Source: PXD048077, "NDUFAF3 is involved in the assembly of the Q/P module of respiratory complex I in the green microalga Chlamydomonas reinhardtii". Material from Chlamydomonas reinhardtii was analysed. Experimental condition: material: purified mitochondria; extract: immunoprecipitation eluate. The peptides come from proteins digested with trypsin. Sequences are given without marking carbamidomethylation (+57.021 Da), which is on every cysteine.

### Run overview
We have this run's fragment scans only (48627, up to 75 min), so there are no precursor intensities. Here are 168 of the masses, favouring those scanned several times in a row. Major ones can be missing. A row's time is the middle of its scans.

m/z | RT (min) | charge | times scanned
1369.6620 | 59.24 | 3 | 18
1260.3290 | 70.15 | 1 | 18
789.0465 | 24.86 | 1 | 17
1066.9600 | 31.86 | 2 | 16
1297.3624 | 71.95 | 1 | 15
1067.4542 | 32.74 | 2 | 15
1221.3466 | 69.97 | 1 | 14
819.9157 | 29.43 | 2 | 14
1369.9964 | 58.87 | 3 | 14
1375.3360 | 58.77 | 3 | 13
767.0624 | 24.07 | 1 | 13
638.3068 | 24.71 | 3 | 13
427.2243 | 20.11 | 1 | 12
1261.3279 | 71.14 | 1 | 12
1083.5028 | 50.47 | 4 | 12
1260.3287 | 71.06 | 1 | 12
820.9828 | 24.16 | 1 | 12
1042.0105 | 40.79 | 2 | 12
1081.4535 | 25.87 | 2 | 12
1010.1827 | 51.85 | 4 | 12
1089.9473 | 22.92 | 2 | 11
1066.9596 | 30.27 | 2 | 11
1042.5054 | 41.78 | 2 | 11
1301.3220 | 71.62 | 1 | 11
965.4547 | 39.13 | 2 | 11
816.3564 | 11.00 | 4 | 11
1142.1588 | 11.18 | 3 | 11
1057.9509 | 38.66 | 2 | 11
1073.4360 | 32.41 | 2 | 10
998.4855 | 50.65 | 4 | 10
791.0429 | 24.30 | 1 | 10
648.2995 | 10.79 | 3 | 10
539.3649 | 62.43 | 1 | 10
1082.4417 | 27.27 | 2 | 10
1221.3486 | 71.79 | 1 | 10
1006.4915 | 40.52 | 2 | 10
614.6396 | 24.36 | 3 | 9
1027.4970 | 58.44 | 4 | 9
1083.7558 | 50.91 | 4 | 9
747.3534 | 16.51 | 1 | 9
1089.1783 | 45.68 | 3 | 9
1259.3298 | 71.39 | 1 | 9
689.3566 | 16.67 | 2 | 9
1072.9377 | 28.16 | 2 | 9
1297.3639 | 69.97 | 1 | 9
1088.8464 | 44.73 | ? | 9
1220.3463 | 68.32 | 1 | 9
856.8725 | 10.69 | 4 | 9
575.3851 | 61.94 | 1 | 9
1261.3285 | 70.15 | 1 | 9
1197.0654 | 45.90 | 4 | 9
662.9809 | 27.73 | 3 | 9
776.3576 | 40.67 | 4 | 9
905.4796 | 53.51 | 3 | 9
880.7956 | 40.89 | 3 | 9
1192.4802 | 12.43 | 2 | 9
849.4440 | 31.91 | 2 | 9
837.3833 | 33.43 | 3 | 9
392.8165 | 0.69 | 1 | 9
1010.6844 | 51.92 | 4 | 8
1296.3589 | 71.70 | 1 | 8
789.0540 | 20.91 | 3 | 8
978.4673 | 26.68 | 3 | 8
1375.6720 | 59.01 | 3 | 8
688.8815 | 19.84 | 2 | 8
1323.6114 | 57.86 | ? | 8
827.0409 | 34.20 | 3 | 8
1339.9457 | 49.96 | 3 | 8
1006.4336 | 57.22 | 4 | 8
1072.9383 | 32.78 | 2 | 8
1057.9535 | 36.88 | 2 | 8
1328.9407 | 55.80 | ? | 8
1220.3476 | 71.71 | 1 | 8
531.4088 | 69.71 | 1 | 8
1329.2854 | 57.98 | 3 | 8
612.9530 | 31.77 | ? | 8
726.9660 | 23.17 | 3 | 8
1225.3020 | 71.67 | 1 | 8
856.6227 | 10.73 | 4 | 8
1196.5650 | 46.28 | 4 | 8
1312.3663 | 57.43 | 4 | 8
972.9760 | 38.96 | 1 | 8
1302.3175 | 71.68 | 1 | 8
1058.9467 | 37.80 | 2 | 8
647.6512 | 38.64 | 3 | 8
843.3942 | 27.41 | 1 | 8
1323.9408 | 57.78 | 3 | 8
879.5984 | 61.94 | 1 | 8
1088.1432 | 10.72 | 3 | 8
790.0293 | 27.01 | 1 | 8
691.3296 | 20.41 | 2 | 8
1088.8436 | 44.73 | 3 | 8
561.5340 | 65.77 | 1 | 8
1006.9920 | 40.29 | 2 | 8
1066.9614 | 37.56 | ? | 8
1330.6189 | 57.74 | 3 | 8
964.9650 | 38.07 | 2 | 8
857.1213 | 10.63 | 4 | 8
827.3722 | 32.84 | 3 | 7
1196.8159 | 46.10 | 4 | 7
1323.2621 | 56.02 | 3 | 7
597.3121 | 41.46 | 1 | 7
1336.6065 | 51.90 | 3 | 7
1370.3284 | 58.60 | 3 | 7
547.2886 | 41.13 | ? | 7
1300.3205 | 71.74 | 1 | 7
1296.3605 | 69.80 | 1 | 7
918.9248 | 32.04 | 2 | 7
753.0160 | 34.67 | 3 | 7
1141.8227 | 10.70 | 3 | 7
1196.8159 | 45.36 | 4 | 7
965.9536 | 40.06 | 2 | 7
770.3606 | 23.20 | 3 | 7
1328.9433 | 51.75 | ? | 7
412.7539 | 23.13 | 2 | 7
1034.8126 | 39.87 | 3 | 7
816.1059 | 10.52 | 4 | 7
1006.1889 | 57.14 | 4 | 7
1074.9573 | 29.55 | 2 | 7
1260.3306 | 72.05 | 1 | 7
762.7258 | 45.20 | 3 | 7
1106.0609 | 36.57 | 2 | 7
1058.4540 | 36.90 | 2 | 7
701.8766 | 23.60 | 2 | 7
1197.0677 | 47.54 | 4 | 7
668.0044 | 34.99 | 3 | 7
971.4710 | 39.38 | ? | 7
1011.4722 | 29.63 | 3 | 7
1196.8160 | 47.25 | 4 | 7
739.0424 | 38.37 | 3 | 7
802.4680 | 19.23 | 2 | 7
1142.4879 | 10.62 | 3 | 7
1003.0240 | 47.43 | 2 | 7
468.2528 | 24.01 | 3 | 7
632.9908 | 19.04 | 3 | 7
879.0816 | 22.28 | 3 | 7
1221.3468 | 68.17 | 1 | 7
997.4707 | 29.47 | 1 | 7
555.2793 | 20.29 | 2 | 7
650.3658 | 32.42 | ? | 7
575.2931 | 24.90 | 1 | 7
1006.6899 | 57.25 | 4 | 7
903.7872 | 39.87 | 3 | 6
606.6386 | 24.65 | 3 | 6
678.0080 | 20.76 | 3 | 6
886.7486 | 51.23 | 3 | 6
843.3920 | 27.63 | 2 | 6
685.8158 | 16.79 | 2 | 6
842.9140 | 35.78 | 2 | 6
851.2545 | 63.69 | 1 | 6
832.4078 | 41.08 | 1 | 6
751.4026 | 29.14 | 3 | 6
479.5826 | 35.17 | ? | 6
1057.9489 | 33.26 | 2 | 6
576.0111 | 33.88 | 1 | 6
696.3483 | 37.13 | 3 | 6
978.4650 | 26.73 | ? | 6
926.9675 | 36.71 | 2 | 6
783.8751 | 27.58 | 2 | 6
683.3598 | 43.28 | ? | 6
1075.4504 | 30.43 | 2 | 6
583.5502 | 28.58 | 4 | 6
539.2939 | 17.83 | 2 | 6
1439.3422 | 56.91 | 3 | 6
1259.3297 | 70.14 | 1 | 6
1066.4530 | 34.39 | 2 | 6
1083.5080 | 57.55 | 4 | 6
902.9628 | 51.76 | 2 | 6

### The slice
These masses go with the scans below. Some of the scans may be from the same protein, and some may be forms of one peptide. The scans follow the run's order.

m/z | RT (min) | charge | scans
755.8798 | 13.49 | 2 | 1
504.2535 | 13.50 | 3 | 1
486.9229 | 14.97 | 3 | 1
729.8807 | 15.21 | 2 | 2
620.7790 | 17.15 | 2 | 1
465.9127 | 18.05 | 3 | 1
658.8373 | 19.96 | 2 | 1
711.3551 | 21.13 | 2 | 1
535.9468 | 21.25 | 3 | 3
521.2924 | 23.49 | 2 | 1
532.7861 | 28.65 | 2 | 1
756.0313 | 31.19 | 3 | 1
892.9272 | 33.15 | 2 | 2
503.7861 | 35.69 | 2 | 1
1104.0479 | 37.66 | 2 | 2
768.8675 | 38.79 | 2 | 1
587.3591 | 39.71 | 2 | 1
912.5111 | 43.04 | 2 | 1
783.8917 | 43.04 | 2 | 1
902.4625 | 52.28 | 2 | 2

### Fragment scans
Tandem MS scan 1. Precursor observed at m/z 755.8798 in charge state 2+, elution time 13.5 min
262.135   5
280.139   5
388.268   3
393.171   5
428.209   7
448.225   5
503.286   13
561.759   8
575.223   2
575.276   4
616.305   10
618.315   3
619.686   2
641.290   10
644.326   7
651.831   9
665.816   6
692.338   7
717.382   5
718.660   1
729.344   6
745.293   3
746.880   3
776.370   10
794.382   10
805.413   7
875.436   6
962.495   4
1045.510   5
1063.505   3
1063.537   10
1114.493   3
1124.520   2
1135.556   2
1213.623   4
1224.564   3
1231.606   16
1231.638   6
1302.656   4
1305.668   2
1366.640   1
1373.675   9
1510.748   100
First choice: HAAPATSASVDDQIK - high
Fragment annotation:
262.135	b3-H2O
280.139	b3
448.225	b5
503.286	y4
616.305	y12++
618.315	y5
651.831	y13++
717.382	y6
746.880	prec-H2O++
776.370	b9-H2O
794.382	b9
875.436	y8
962.495	y9
1045.510	y10-H2O
1063.537	y10
1213.623	y12-H2O
1231.606	y12
1302.656	y13
1373.675	y14
1510.748	prec

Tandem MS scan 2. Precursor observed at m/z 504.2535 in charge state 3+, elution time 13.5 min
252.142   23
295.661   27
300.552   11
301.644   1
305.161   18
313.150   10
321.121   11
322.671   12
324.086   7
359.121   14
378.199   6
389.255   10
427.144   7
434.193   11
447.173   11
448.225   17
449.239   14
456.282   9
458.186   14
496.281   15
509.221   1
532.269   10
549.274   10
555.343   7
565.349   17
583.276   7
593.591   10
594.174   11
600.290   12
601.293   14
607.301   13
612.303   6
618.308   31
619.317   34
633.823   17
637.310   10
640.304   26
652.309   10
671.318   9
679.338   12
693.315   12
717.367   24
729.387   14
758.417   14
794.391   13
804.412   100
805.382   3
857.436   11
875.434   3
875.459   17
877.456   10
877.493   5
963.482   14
Same neutral mass as scan 1, in a different charge state and at about the same time. Shared peaks include that scan's b5, b9, y5 and y6.
First choice: HAAPATSASVDDQIK - high
Fragment annotation:
252.142	y4++
359.121	internal DDQ
448.225	b5
458.186	internal VDDQ
532.269	y10++
549.274	b6
600.290	y5-H2O
601.293	y5-NH3
607.301	y12-H2O++
618.308	y5
717.367	y6
794.391	b9
804.412	y7
857.436	y8-H2O
875.434	b10-H2O
875.459	y8

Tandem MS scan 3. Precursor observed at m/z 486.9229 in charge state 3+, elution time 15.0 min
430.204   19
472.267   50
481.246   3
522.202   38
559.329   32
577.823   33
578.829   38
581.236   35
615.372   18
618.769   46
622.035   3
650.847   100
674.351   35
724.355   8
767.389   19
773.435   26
First choice: ASEEVVAVDNAARK - fairly high
Fragment annotation:
472.267	y9++
481.246	prec-NH3+++
559.329	y5
577.823	y11-NH3++
650.847	y12++
674.351	y6
767.389	b8-H2O
773.435	y7

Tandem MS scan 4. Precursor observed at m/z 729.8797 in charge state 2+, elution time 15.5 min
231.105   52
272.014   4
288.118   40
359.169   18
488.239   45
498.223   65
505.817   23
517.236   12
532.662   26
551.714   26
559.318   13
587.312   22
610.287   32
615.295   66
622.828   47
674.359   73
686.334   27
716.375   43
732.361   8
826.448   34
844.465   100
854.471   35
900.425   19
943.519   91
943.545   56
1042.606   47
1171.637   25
First choice: ASEEVVAVDNAARK - high
Fragment annotation:
288.118	b3
498.223	b5-H2O
615.295	b6
674.359	y6
686.334	b7
826.448	y8-H2O
844.465	y8
900.425	b9
943.519	y9
1042.606	y10
1171.637	y11

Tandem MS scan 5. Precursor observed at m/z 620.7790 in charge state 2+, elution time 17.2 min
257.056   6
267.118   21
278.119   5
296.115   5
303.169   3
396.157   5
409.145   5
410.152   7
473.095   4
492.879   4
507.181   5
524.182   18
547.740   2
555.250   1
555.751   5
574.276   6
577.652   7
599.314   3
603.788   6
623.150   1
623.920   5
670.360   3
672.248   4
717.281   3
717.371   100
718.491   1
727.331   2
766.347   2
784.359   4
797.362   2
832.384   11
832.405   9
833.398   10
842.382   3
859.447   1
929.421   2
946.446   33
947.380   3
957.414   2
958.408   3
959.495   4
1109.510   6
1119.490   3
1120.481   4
First choice: MYNDPSMVQR - fairly high
Fragment annotation:
267.118	a2
524.182	b4
555.250	y9++
717.371	y6
832.405	y7
929.421	y8-NH3
946.446	y8
1109.510	y9

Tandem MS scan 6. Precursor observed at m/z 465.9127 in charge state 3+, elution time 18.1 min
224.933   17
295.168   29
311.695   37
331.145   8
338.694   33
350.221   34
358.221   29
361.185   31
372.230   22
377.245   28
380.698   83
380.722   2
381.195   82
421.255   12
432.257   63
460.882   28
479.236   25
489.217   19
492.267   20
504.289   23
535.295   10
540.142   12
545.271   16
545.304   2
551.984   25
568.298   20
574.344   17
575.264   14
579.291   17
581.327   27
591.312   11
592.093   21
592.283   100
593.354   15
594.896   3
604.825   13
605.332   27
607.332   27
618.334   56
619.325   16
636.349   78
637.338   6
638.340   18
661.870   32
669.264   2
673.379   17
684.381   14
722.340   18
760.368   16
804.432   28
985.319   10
First choice: VHLAGGTPACGLSR - fairly high
Fragment annotation:
331.145	internal CGL
350.221	b3
380.698	y7++
421.255	b4
432.257	y4
479.236	y10-H2O++
535.295	b6
575.264	y5-NH3
592.283	y5
618.334	b7-H2O
636.349	b7
760.368	y7
804.432	b9

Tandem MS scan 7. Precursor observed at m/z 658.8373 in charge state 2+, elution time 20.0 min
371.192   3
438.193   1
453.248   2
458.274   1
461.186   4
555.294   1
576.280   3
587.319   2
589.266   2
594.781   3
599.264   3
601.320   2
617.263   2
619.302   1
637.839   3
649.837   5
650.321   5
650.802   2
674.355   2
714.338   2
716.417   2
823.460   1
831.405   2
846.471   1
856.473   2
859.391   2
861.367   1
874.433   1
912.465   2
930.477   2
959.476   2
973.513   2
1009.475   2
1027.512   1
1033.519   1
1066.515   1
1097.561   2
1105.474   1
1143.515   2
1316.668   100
First choice: KGCDGVLEVPSR - fairly high
Fragment annotation:
458.274	y4
461.186	b4
587.319	y5
594.781	y11++
599.264	b6-H2O
617.263	b6
649.837	prec-H2O++
650.321	prec-NH3++
856.473	y8
859.391	b8

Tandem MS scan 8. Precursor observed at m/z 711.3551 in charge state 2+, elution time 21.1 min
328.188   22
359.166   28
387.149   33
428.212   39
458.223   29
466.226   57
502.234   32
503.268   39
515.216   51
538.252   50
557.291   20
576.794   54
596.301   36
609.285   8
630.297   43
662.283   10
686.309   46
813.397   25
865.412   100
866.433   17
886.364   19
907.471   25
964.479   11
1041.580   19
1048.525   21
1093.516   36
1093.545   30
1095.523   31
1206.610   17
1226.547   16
First choice: SQIEVGAQAYEAR - high
Fragment annotation:
458.223	b4
538.252	y4
557.291	b5
596.301	b6-H2O
609.285	y5
813.397	b8
865.412	y8
866.433	b9-H2O
964.479	y9
1093.516	y10
1206.610	y11

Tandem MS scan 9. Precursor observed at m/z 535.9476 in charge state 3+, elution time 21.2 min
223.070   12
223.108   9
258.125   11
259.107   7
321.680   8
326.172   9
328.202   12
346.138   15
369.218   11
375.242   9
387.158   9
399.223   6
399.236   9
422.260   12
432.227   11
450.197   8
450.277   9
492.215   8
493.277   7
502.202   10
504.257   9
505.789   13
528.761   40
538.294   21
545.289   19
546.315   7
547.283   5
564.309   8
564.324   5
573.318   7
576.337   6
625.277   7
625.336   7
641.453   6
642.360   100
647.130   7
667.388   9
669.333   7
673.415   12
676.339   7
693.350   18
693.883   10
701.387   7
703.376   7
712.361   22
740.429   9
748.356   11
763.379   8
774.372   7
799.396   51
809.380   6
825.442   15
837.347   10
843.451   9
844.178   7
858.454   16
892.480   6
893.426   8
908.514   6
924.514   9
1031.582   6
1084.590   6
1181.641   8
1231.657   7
First choice: AEPQPVAAEAPSSVPR - very low
Fragment annotation:
321.680	y6++
493.277	internal PQPVA
564.309	internal PQPVAA
625.336	y6-NH3
642.360	y6
676.339	b7-NH3
693.350	b7
703.376	y14++
893.426	b9

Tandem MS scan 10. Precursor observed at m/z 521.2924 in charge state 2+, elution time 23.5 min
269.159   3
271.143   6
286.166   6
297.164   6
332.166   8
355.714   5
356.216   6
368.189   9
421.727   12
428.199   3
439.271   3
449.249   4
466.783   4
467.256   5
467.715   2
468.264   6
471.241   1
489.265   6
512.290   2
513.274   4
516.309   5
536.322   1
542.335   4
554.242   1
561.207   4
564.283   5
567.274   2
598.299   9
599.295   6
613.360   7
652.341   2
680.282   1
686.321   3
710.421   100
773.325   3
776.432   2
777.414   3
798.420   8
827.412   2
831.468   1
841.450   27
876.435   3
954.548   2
First choice: SIMPAQAVPK - high
Fragment annotation:
271.143	internal AQA
332.166	b3
355.714	y7++
428.199	internal MPAQ
512.290	prec-H2O++
542.335	y5
613.360	y6
710.421	y7
798.420	b8
841.450	y8
954.548	y9

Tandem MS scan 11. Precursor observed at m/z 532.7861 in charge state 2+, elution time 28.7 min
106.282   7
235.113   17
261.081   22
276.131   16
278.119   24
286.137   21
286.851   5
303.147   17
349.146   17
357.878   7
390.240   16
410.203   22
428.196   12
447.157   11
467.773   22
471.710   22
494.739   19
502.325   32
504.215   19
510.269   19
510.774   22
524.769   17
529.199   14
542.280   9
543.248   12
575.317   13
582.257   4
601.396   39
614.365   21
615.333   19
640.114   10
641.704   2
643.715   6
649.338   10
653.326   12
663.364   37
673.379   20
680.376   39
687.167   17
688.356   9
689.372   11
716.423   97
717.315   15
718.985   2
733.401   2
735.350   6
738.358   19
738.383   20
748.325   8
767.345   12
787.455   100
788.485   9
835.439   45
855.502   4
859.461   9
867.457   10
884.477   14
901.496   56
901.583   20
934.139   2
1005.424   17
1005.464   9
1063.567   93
First choice: YNADVIELK - high
Fragment annotation:
278.119	b2
349.146	b3
447.157	b4-NH3
502.325	y4
601.396	y5
716.423	y6
787.455	y7
884.477	y8-NH3
901.496	y8

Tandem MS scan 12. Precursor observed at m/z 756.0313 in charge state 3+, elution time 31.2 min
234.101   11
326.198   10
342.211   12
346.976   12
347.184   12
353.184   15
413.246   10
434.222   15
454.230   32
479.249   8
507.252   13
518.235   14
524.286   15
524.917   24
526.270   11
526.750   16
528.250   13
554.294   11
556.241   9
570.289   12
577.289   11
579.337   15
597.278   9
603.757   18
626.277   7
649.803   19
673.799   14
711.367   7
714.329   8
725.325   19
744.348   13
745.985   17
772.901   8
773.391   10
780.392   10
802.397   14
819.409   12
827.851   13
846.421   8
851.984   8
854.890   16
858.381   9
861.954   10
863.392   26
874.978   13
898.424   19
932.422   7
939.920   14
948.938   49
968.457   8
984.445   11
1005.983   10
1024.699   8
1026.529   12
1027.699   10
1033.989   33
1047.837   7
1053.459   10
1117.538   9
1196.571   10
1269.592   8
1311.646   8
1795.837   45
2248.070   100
First choice: QAGLTAYNHNLDTSPEFYPK - fairly high
Fragment annotation:
353.184	b4-NH3
434.222	y7++
454.230	b5-NH3
524.286	b6-H2O
526.750	b10-H2O++
554.294	y4
649.803	b12++
780.392	y6
819.409	b8
898.424	y15++
939.920	y16-H2O++
948.938	y16++
968.457	y8
1033.989	y18++
1053.459	b10-NH3
1196.571	y10
1795.837	y15

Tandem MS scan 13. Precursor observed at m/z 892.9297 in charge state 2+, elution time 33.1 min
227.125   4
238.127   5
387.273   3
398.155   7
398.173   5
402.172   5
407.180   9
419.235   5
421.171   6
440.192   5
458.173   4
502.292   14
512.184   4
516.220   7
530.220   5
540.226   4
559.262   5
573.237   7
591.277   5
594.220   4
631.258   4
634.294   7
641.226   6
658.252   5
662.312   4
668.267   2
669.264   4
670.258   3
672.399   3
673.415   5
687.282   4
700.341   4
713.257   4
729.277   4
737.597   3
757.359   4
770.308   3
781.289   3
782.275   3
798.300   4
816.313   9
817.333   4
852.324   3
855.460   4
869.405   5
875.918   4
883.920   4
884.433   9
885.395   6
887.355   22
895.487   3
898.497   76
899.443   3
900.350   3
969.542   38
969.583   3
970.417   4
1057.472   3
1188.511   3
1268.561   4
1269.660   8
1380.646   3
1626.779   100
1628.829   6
First choice: GTPMEGNEAPEGIDLVR - high
Fragment annotation:
387.273	y3
502.292	y4
516.220	b5
573.237	b6
658.252	internal PMEGNE
669.264	b7-H2O
670.258	b7-NH3
672.399	y6
687.282	b7
798.300	b8-H2O
816.313	b8
883.920	prec-H2O++
887.355	b9
898.497	y8
969.542	y9
1269.660	y12
1626.779	y15

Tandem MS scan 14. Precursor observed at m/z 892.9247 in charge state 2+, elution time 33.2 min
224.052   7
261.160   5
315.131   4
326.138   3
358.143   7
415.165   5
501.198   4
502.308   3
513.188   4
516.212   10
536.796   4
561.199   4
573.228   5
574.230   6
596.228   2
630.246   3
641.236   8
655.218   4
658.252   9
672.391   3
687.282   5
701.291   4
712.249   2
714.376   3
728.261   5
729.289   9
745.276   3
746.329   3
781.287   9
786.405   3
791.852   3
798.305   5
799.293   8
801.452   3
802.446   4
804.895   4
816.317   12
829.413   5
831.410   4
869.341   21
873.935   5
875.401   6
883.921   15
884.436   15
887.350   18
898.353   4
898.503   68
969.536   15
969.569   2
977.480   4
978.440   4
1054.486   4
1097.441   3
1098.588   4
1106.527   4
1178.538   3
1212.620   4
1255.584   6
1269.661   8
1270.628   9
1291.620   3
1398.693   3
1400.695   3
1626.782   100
Same precursor as scan 13 and at about the same time. Recurring here: that scan's b7, b8, b9, y6, y8, y9, y12 and y15.
First choice: GTPMEGNEAPEGIDLVR - high
Fragment annotation:
315.131	internal NEA
358.143	internal PME
415.165	internal PMEG
502.308	y4
516.212	b5
573.228	b6
658.252	internal PMEGNE
672.391	y6
687.282	b7
798.305	b8-H2O
799.293	b8-NH3
801.452	y7
804.895	y15-H2O++
816.317	b8
869.341	b9-H2O
883.921	prec-H2O++
887.350	b9
898.503	y8
969.536	y9
1098.588	y10
1212.620	y11
1269.661	y12
1398.693	y13
1626.782	y15

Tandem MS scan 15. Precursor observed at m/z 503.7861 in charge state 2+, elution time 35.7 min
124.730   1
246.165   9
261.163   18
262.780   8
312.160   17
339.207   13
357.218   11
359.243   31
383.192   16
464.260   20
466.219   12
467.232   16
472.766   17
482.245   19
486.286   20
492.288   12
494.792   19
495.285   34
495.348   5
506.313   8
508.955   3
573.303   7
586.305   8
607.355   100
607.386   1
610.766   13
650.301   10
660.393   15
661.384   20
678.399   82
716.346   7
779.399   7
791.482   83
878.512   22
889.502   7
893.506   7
First choice: QSLATFLAR - high
Fragment annotation:
261.163	internal FL
312.160	b3-NH3
359.243	y3
383.192	b4-NH3
494.792	prec-H2O++
506.313	y4
607.355	y5
660.393	y6-H2O
678.399	y6
791.482	y7
878.512	y8

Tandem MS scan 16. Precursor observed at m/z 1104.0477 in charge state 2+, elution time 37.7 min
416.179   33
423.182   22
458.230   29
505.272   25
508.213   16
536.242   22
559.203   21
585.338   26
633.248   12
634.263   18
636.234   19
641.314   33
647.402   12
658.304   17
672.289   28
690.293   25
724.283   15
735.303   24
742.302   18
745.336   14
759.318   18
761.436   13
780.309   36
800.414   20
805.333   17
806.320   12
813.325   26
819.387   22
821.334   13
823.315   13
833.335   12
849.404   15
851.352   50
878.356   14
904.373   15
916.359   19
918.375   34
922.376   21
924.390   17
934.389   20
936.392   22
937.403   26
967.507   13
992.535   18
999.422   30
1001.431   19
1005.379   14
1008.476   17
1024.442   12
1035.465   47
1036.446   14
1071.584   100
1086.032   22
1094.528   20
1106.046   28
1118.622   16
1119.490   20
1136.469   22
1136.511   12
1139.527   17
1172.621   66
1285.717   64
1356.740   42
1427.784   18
First choice: VYTDGDEAALTPDVGGSGTLLR - fairly high
Fragment annotation:
536.242	b5
633.248	b6-H2O
780.309	b7
833.335	b8-H2O
851.352	b8
904.373	b9-H2O
922.376	b9
1035.465	b10
1071.584	y11
1136.511	b11
1172.621	y12
1285.717	y13
1356.740	y14
1427.784	y15

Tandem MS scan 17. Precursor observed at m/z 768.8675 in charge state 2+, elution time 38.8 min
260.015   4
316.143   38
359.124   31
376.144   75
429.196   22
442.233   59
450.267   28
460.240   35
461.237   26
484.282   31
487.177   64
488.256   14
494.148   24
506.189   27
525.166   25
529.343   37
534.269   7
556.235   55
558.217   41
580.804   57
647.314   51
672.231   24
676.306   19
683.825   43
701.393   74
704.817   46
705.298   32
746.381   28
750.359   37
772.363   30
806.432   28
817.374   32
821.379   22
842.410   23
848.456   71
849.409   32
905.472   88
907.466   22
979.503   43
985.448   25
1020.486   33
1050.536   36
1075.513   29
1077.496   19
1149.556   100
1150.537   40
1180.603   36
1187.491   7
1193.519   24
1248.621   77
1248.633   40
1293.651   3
First choice: NEDQAMFDQLGLR - fairly high
Fragment annotation:
359.124	b3
487.177	b4
558.217	b5
580.804	y10-H2O++
647.314	y11++
672.231	b6-NH3
701.393	y6
848.456	y7
979.503	y8
1050.536	y9

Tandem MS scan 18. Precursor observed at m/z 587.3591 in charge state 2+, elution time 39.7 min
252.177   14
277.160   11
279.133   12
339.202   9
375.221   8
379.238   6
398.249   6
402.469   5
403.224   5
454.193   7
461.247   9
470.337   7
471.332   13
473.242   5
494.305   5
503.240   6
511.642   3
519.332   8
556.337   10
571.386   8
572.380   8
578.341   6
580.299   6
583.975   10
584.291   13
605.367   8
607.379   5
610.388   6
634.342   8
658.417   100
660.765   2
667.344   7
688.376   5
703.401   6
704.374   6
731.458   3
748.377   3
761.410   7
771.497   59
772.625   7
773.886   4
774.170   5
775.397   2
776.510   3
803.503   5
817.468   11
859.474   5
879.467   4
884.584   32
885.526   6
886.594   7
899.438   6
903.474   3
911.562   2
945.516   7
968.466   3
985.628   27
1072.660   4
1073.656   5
First choice: TSTILSTPLLK - high
Fragment annotation:
403.224	b4
470.337	y4
571.386	y5
658.417	y6
704.374	b7
771.497	y7
884.584	y8
985.628	y9
1072.660	y10
1073.656	y10 isotope

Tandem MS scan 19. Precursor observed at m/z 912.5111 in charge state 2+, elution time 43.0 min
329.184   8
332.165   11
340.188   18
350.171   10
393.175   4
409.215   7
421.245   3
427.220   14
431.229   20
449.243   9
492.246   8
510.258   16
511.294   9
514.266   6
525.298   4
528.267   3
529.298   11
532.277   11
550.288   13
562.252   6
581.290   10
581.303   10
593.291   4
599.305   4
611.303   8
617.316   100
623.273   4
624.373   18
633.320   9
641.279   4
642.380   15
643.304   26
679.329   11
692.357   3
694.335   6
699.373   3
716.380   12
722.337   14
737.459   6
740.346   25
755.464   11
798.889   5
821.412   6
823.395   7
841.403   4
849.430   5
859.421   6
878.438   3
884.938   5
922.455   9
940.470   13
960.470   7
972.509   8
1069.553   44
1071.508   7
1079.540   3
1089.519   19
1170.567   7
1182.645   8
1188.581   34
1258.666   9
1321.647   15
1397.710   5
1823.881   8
First choice: SQIVTLIPGDGIGPEVTK - fairly high
Fragment annotation:
329.184	b3
427.220	internal PEVT
449.243	y9-H2O++
511.294	b5-H2O
529.298	b5
624.373	b6-H2O
642.380	b6
737.459	b7-H2O
755.464	b7
972.509	y10
1069.553	y11
1182.645	y12

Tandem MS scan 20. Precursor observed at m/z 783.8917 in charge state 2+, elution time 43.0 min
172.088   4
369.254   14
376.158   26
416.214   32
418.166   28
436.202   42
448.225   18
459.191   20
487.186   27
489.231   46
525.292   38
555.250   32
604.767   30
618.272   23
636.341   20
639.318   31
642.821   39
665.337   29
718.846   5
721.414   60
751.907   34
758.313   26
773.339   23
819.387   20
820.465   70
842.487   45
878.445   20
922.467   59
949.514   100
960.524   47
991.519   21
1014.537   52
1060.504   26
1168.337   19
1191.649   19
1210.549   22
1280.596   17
First choice: LM[+15.9949]DLEEVYQAALR - fairly high
Fragment annotation:
376.158	b3
489.231	b4
618.272	b5
718.846	y12-NH3++
820.465	y7
949.514	y8
1191.649	y10

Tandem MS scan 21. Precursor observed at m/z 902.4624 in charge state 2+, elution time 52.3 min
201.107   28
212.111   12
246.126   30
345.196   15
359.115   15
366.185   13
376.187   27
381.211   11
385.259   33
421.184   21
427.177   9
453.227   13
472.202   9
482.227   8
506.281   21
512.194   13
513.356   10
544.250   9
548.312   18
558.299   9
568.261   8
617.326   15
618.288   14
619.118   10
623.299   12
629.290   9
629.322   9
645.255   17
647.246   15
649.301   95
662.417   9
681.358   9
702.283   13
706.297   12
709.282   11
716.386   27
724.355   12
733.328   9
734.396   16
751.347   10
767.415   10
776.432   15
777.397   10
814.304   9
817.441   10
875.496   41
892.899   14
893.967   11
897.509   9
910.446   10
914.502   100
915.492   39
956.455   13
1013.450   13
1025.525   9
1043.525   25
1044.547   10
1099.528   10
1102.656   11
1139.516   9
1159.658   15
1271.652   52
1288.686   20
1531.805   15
First choice: [+42.0106]-MINDEGQVVDLYIPR - fairly high
Fragment annotation:
385.259	y3
548.312	y4
645.255	b5
702.283	b6
776.432	y6
875.496	y7
1159.658	y10
1271.652	y11-NH3
1288.686	y11
Looks chimeric with: CIFLDLEPTVVDEVR [z=2] - y5 617.326, b5 649.301, y7 817.441, y13 1531.805

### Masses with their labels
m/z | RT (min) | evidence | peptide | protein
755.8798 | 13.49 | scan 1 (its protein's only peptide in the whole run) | HAAPATSASVDDQIK | Glutaredoxin domain-containing protein (A0A2K3DJC9) (rests on one peptide)
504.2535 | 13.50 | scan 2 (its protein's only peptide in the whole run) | HAAPATSASVDDQIK | Glutaredoxin domain-containing protein (A0A2K3DJC9) (rests on one peptide)
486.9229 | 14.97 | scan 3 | ASEEVVAVDNAARK | alanine--glyoxylate transaminase (A8JFJ2)
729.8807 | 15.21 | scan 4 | ASEEVVAVDNAARK | alanine--glyoxylate transaminase (A8JFJ2)
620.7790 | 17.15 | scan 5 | MYNDPSMVQR | biotin synthase (A0A2K3DMR7)
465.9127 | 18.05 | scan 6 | VHLAGGTPACGLSR | Protein kinase domain-containing protein (A0A2K3DN02)
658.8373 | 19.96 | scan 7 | KGCDGVLEVPSR | alanine--glyoxylate transaminase (A8JFJ2)
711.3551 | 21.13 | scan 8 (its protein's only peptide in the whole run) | SQIEVGAQAYEAR | IQ motif and ubiquitin-like domain-containing protein (A0A2K3D359) (rests on one peptide)
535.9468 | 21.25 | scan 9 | AEPQPVAAEAPSSVPR (only a guess) | biotin synthase (A0A2K3DMR7), if the peptide is right
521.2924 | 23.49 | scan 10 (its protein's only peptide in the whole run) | SIMPAQAVPK | Uncharacterized protein (A8JAW1) (rests on one peptide)
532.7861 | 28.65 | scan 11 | YNADVIELK | alanine--glyoxylate transaminase (A8JFJ2)
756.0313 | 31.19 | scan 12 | QAGLTAYNHNLDTSPEFYPK | biotin synthase (A0A2K3DMR7)
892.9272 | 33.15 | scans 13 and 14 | GTPMEGNEAPEGIDLVR | biotin synthase (A0A2K3DMR7)
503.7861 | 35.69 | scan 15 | QSLATFLAR | Protein kinase domain-containing protein (A0A2K3DN02)
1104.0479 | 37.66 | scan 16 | VYTDGDEAALTPDVGGSGTLLR | Isopropylmalate dehydrogenase-like domain-containing protein (A8J6V1)
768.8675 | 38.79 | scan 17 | NEDQAMFDQLGLR | biotin synthase (A0A2K3DMR7)
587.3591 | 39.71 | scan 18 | TSTILSTPLLK | Protein kinase domain-containing protein (A0A2K3DN02)
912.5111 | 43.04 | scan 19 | SQIVTLIPGDGIGPEVTK | Isopropylmalate dehydrogenase-like domain-containing protein (A8J6V1)
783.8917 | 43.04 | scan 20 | LM[+15.9949]DLEEVYQAALR | biotin synthase (A0A2K3DMR7)
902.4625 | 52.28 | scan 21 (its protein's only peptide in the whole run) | [+42.0106]-MINDEGQVVDLYIPR | 40S ribosomal protein S21 (A8IXG3) (rests on one peptide)

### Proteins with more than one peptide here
- Scans 3, 4, 7 and 11: 3 peptides of alanine--glyoxylate transaminase (CHLRE_06g294650v5, A8JFJ2). These scans cover residues 32-56 and 152-160 of its 422 residues.
- Scans 5, 12, 13, 14, 17 and 20: 5 peptides of biotin synthase (CHLRE_06g261150v5, A0A2K3DMR7). These scans cover residues 90-99, 134-146, 206-225, 291-307 and 361-373 of its 439 residues. Scan 9 may belong here too.
- Scans 6, 15 and 18: 3 peptides of Protein kinase domain-containing protein (CHLRE_06g266250v5, A0A2K3DN02). These scans cover residues 123-131, 262-272 and 348-361 of its 432 residues.
- Scans 16 and 19: 2 peptides of Isopropylmalate dehydrogenase-like domain-containing protein (CHLRE_17g728800v5, A8J6V1). These scans cover residues 41-58 and 352-373 of its 384 residues.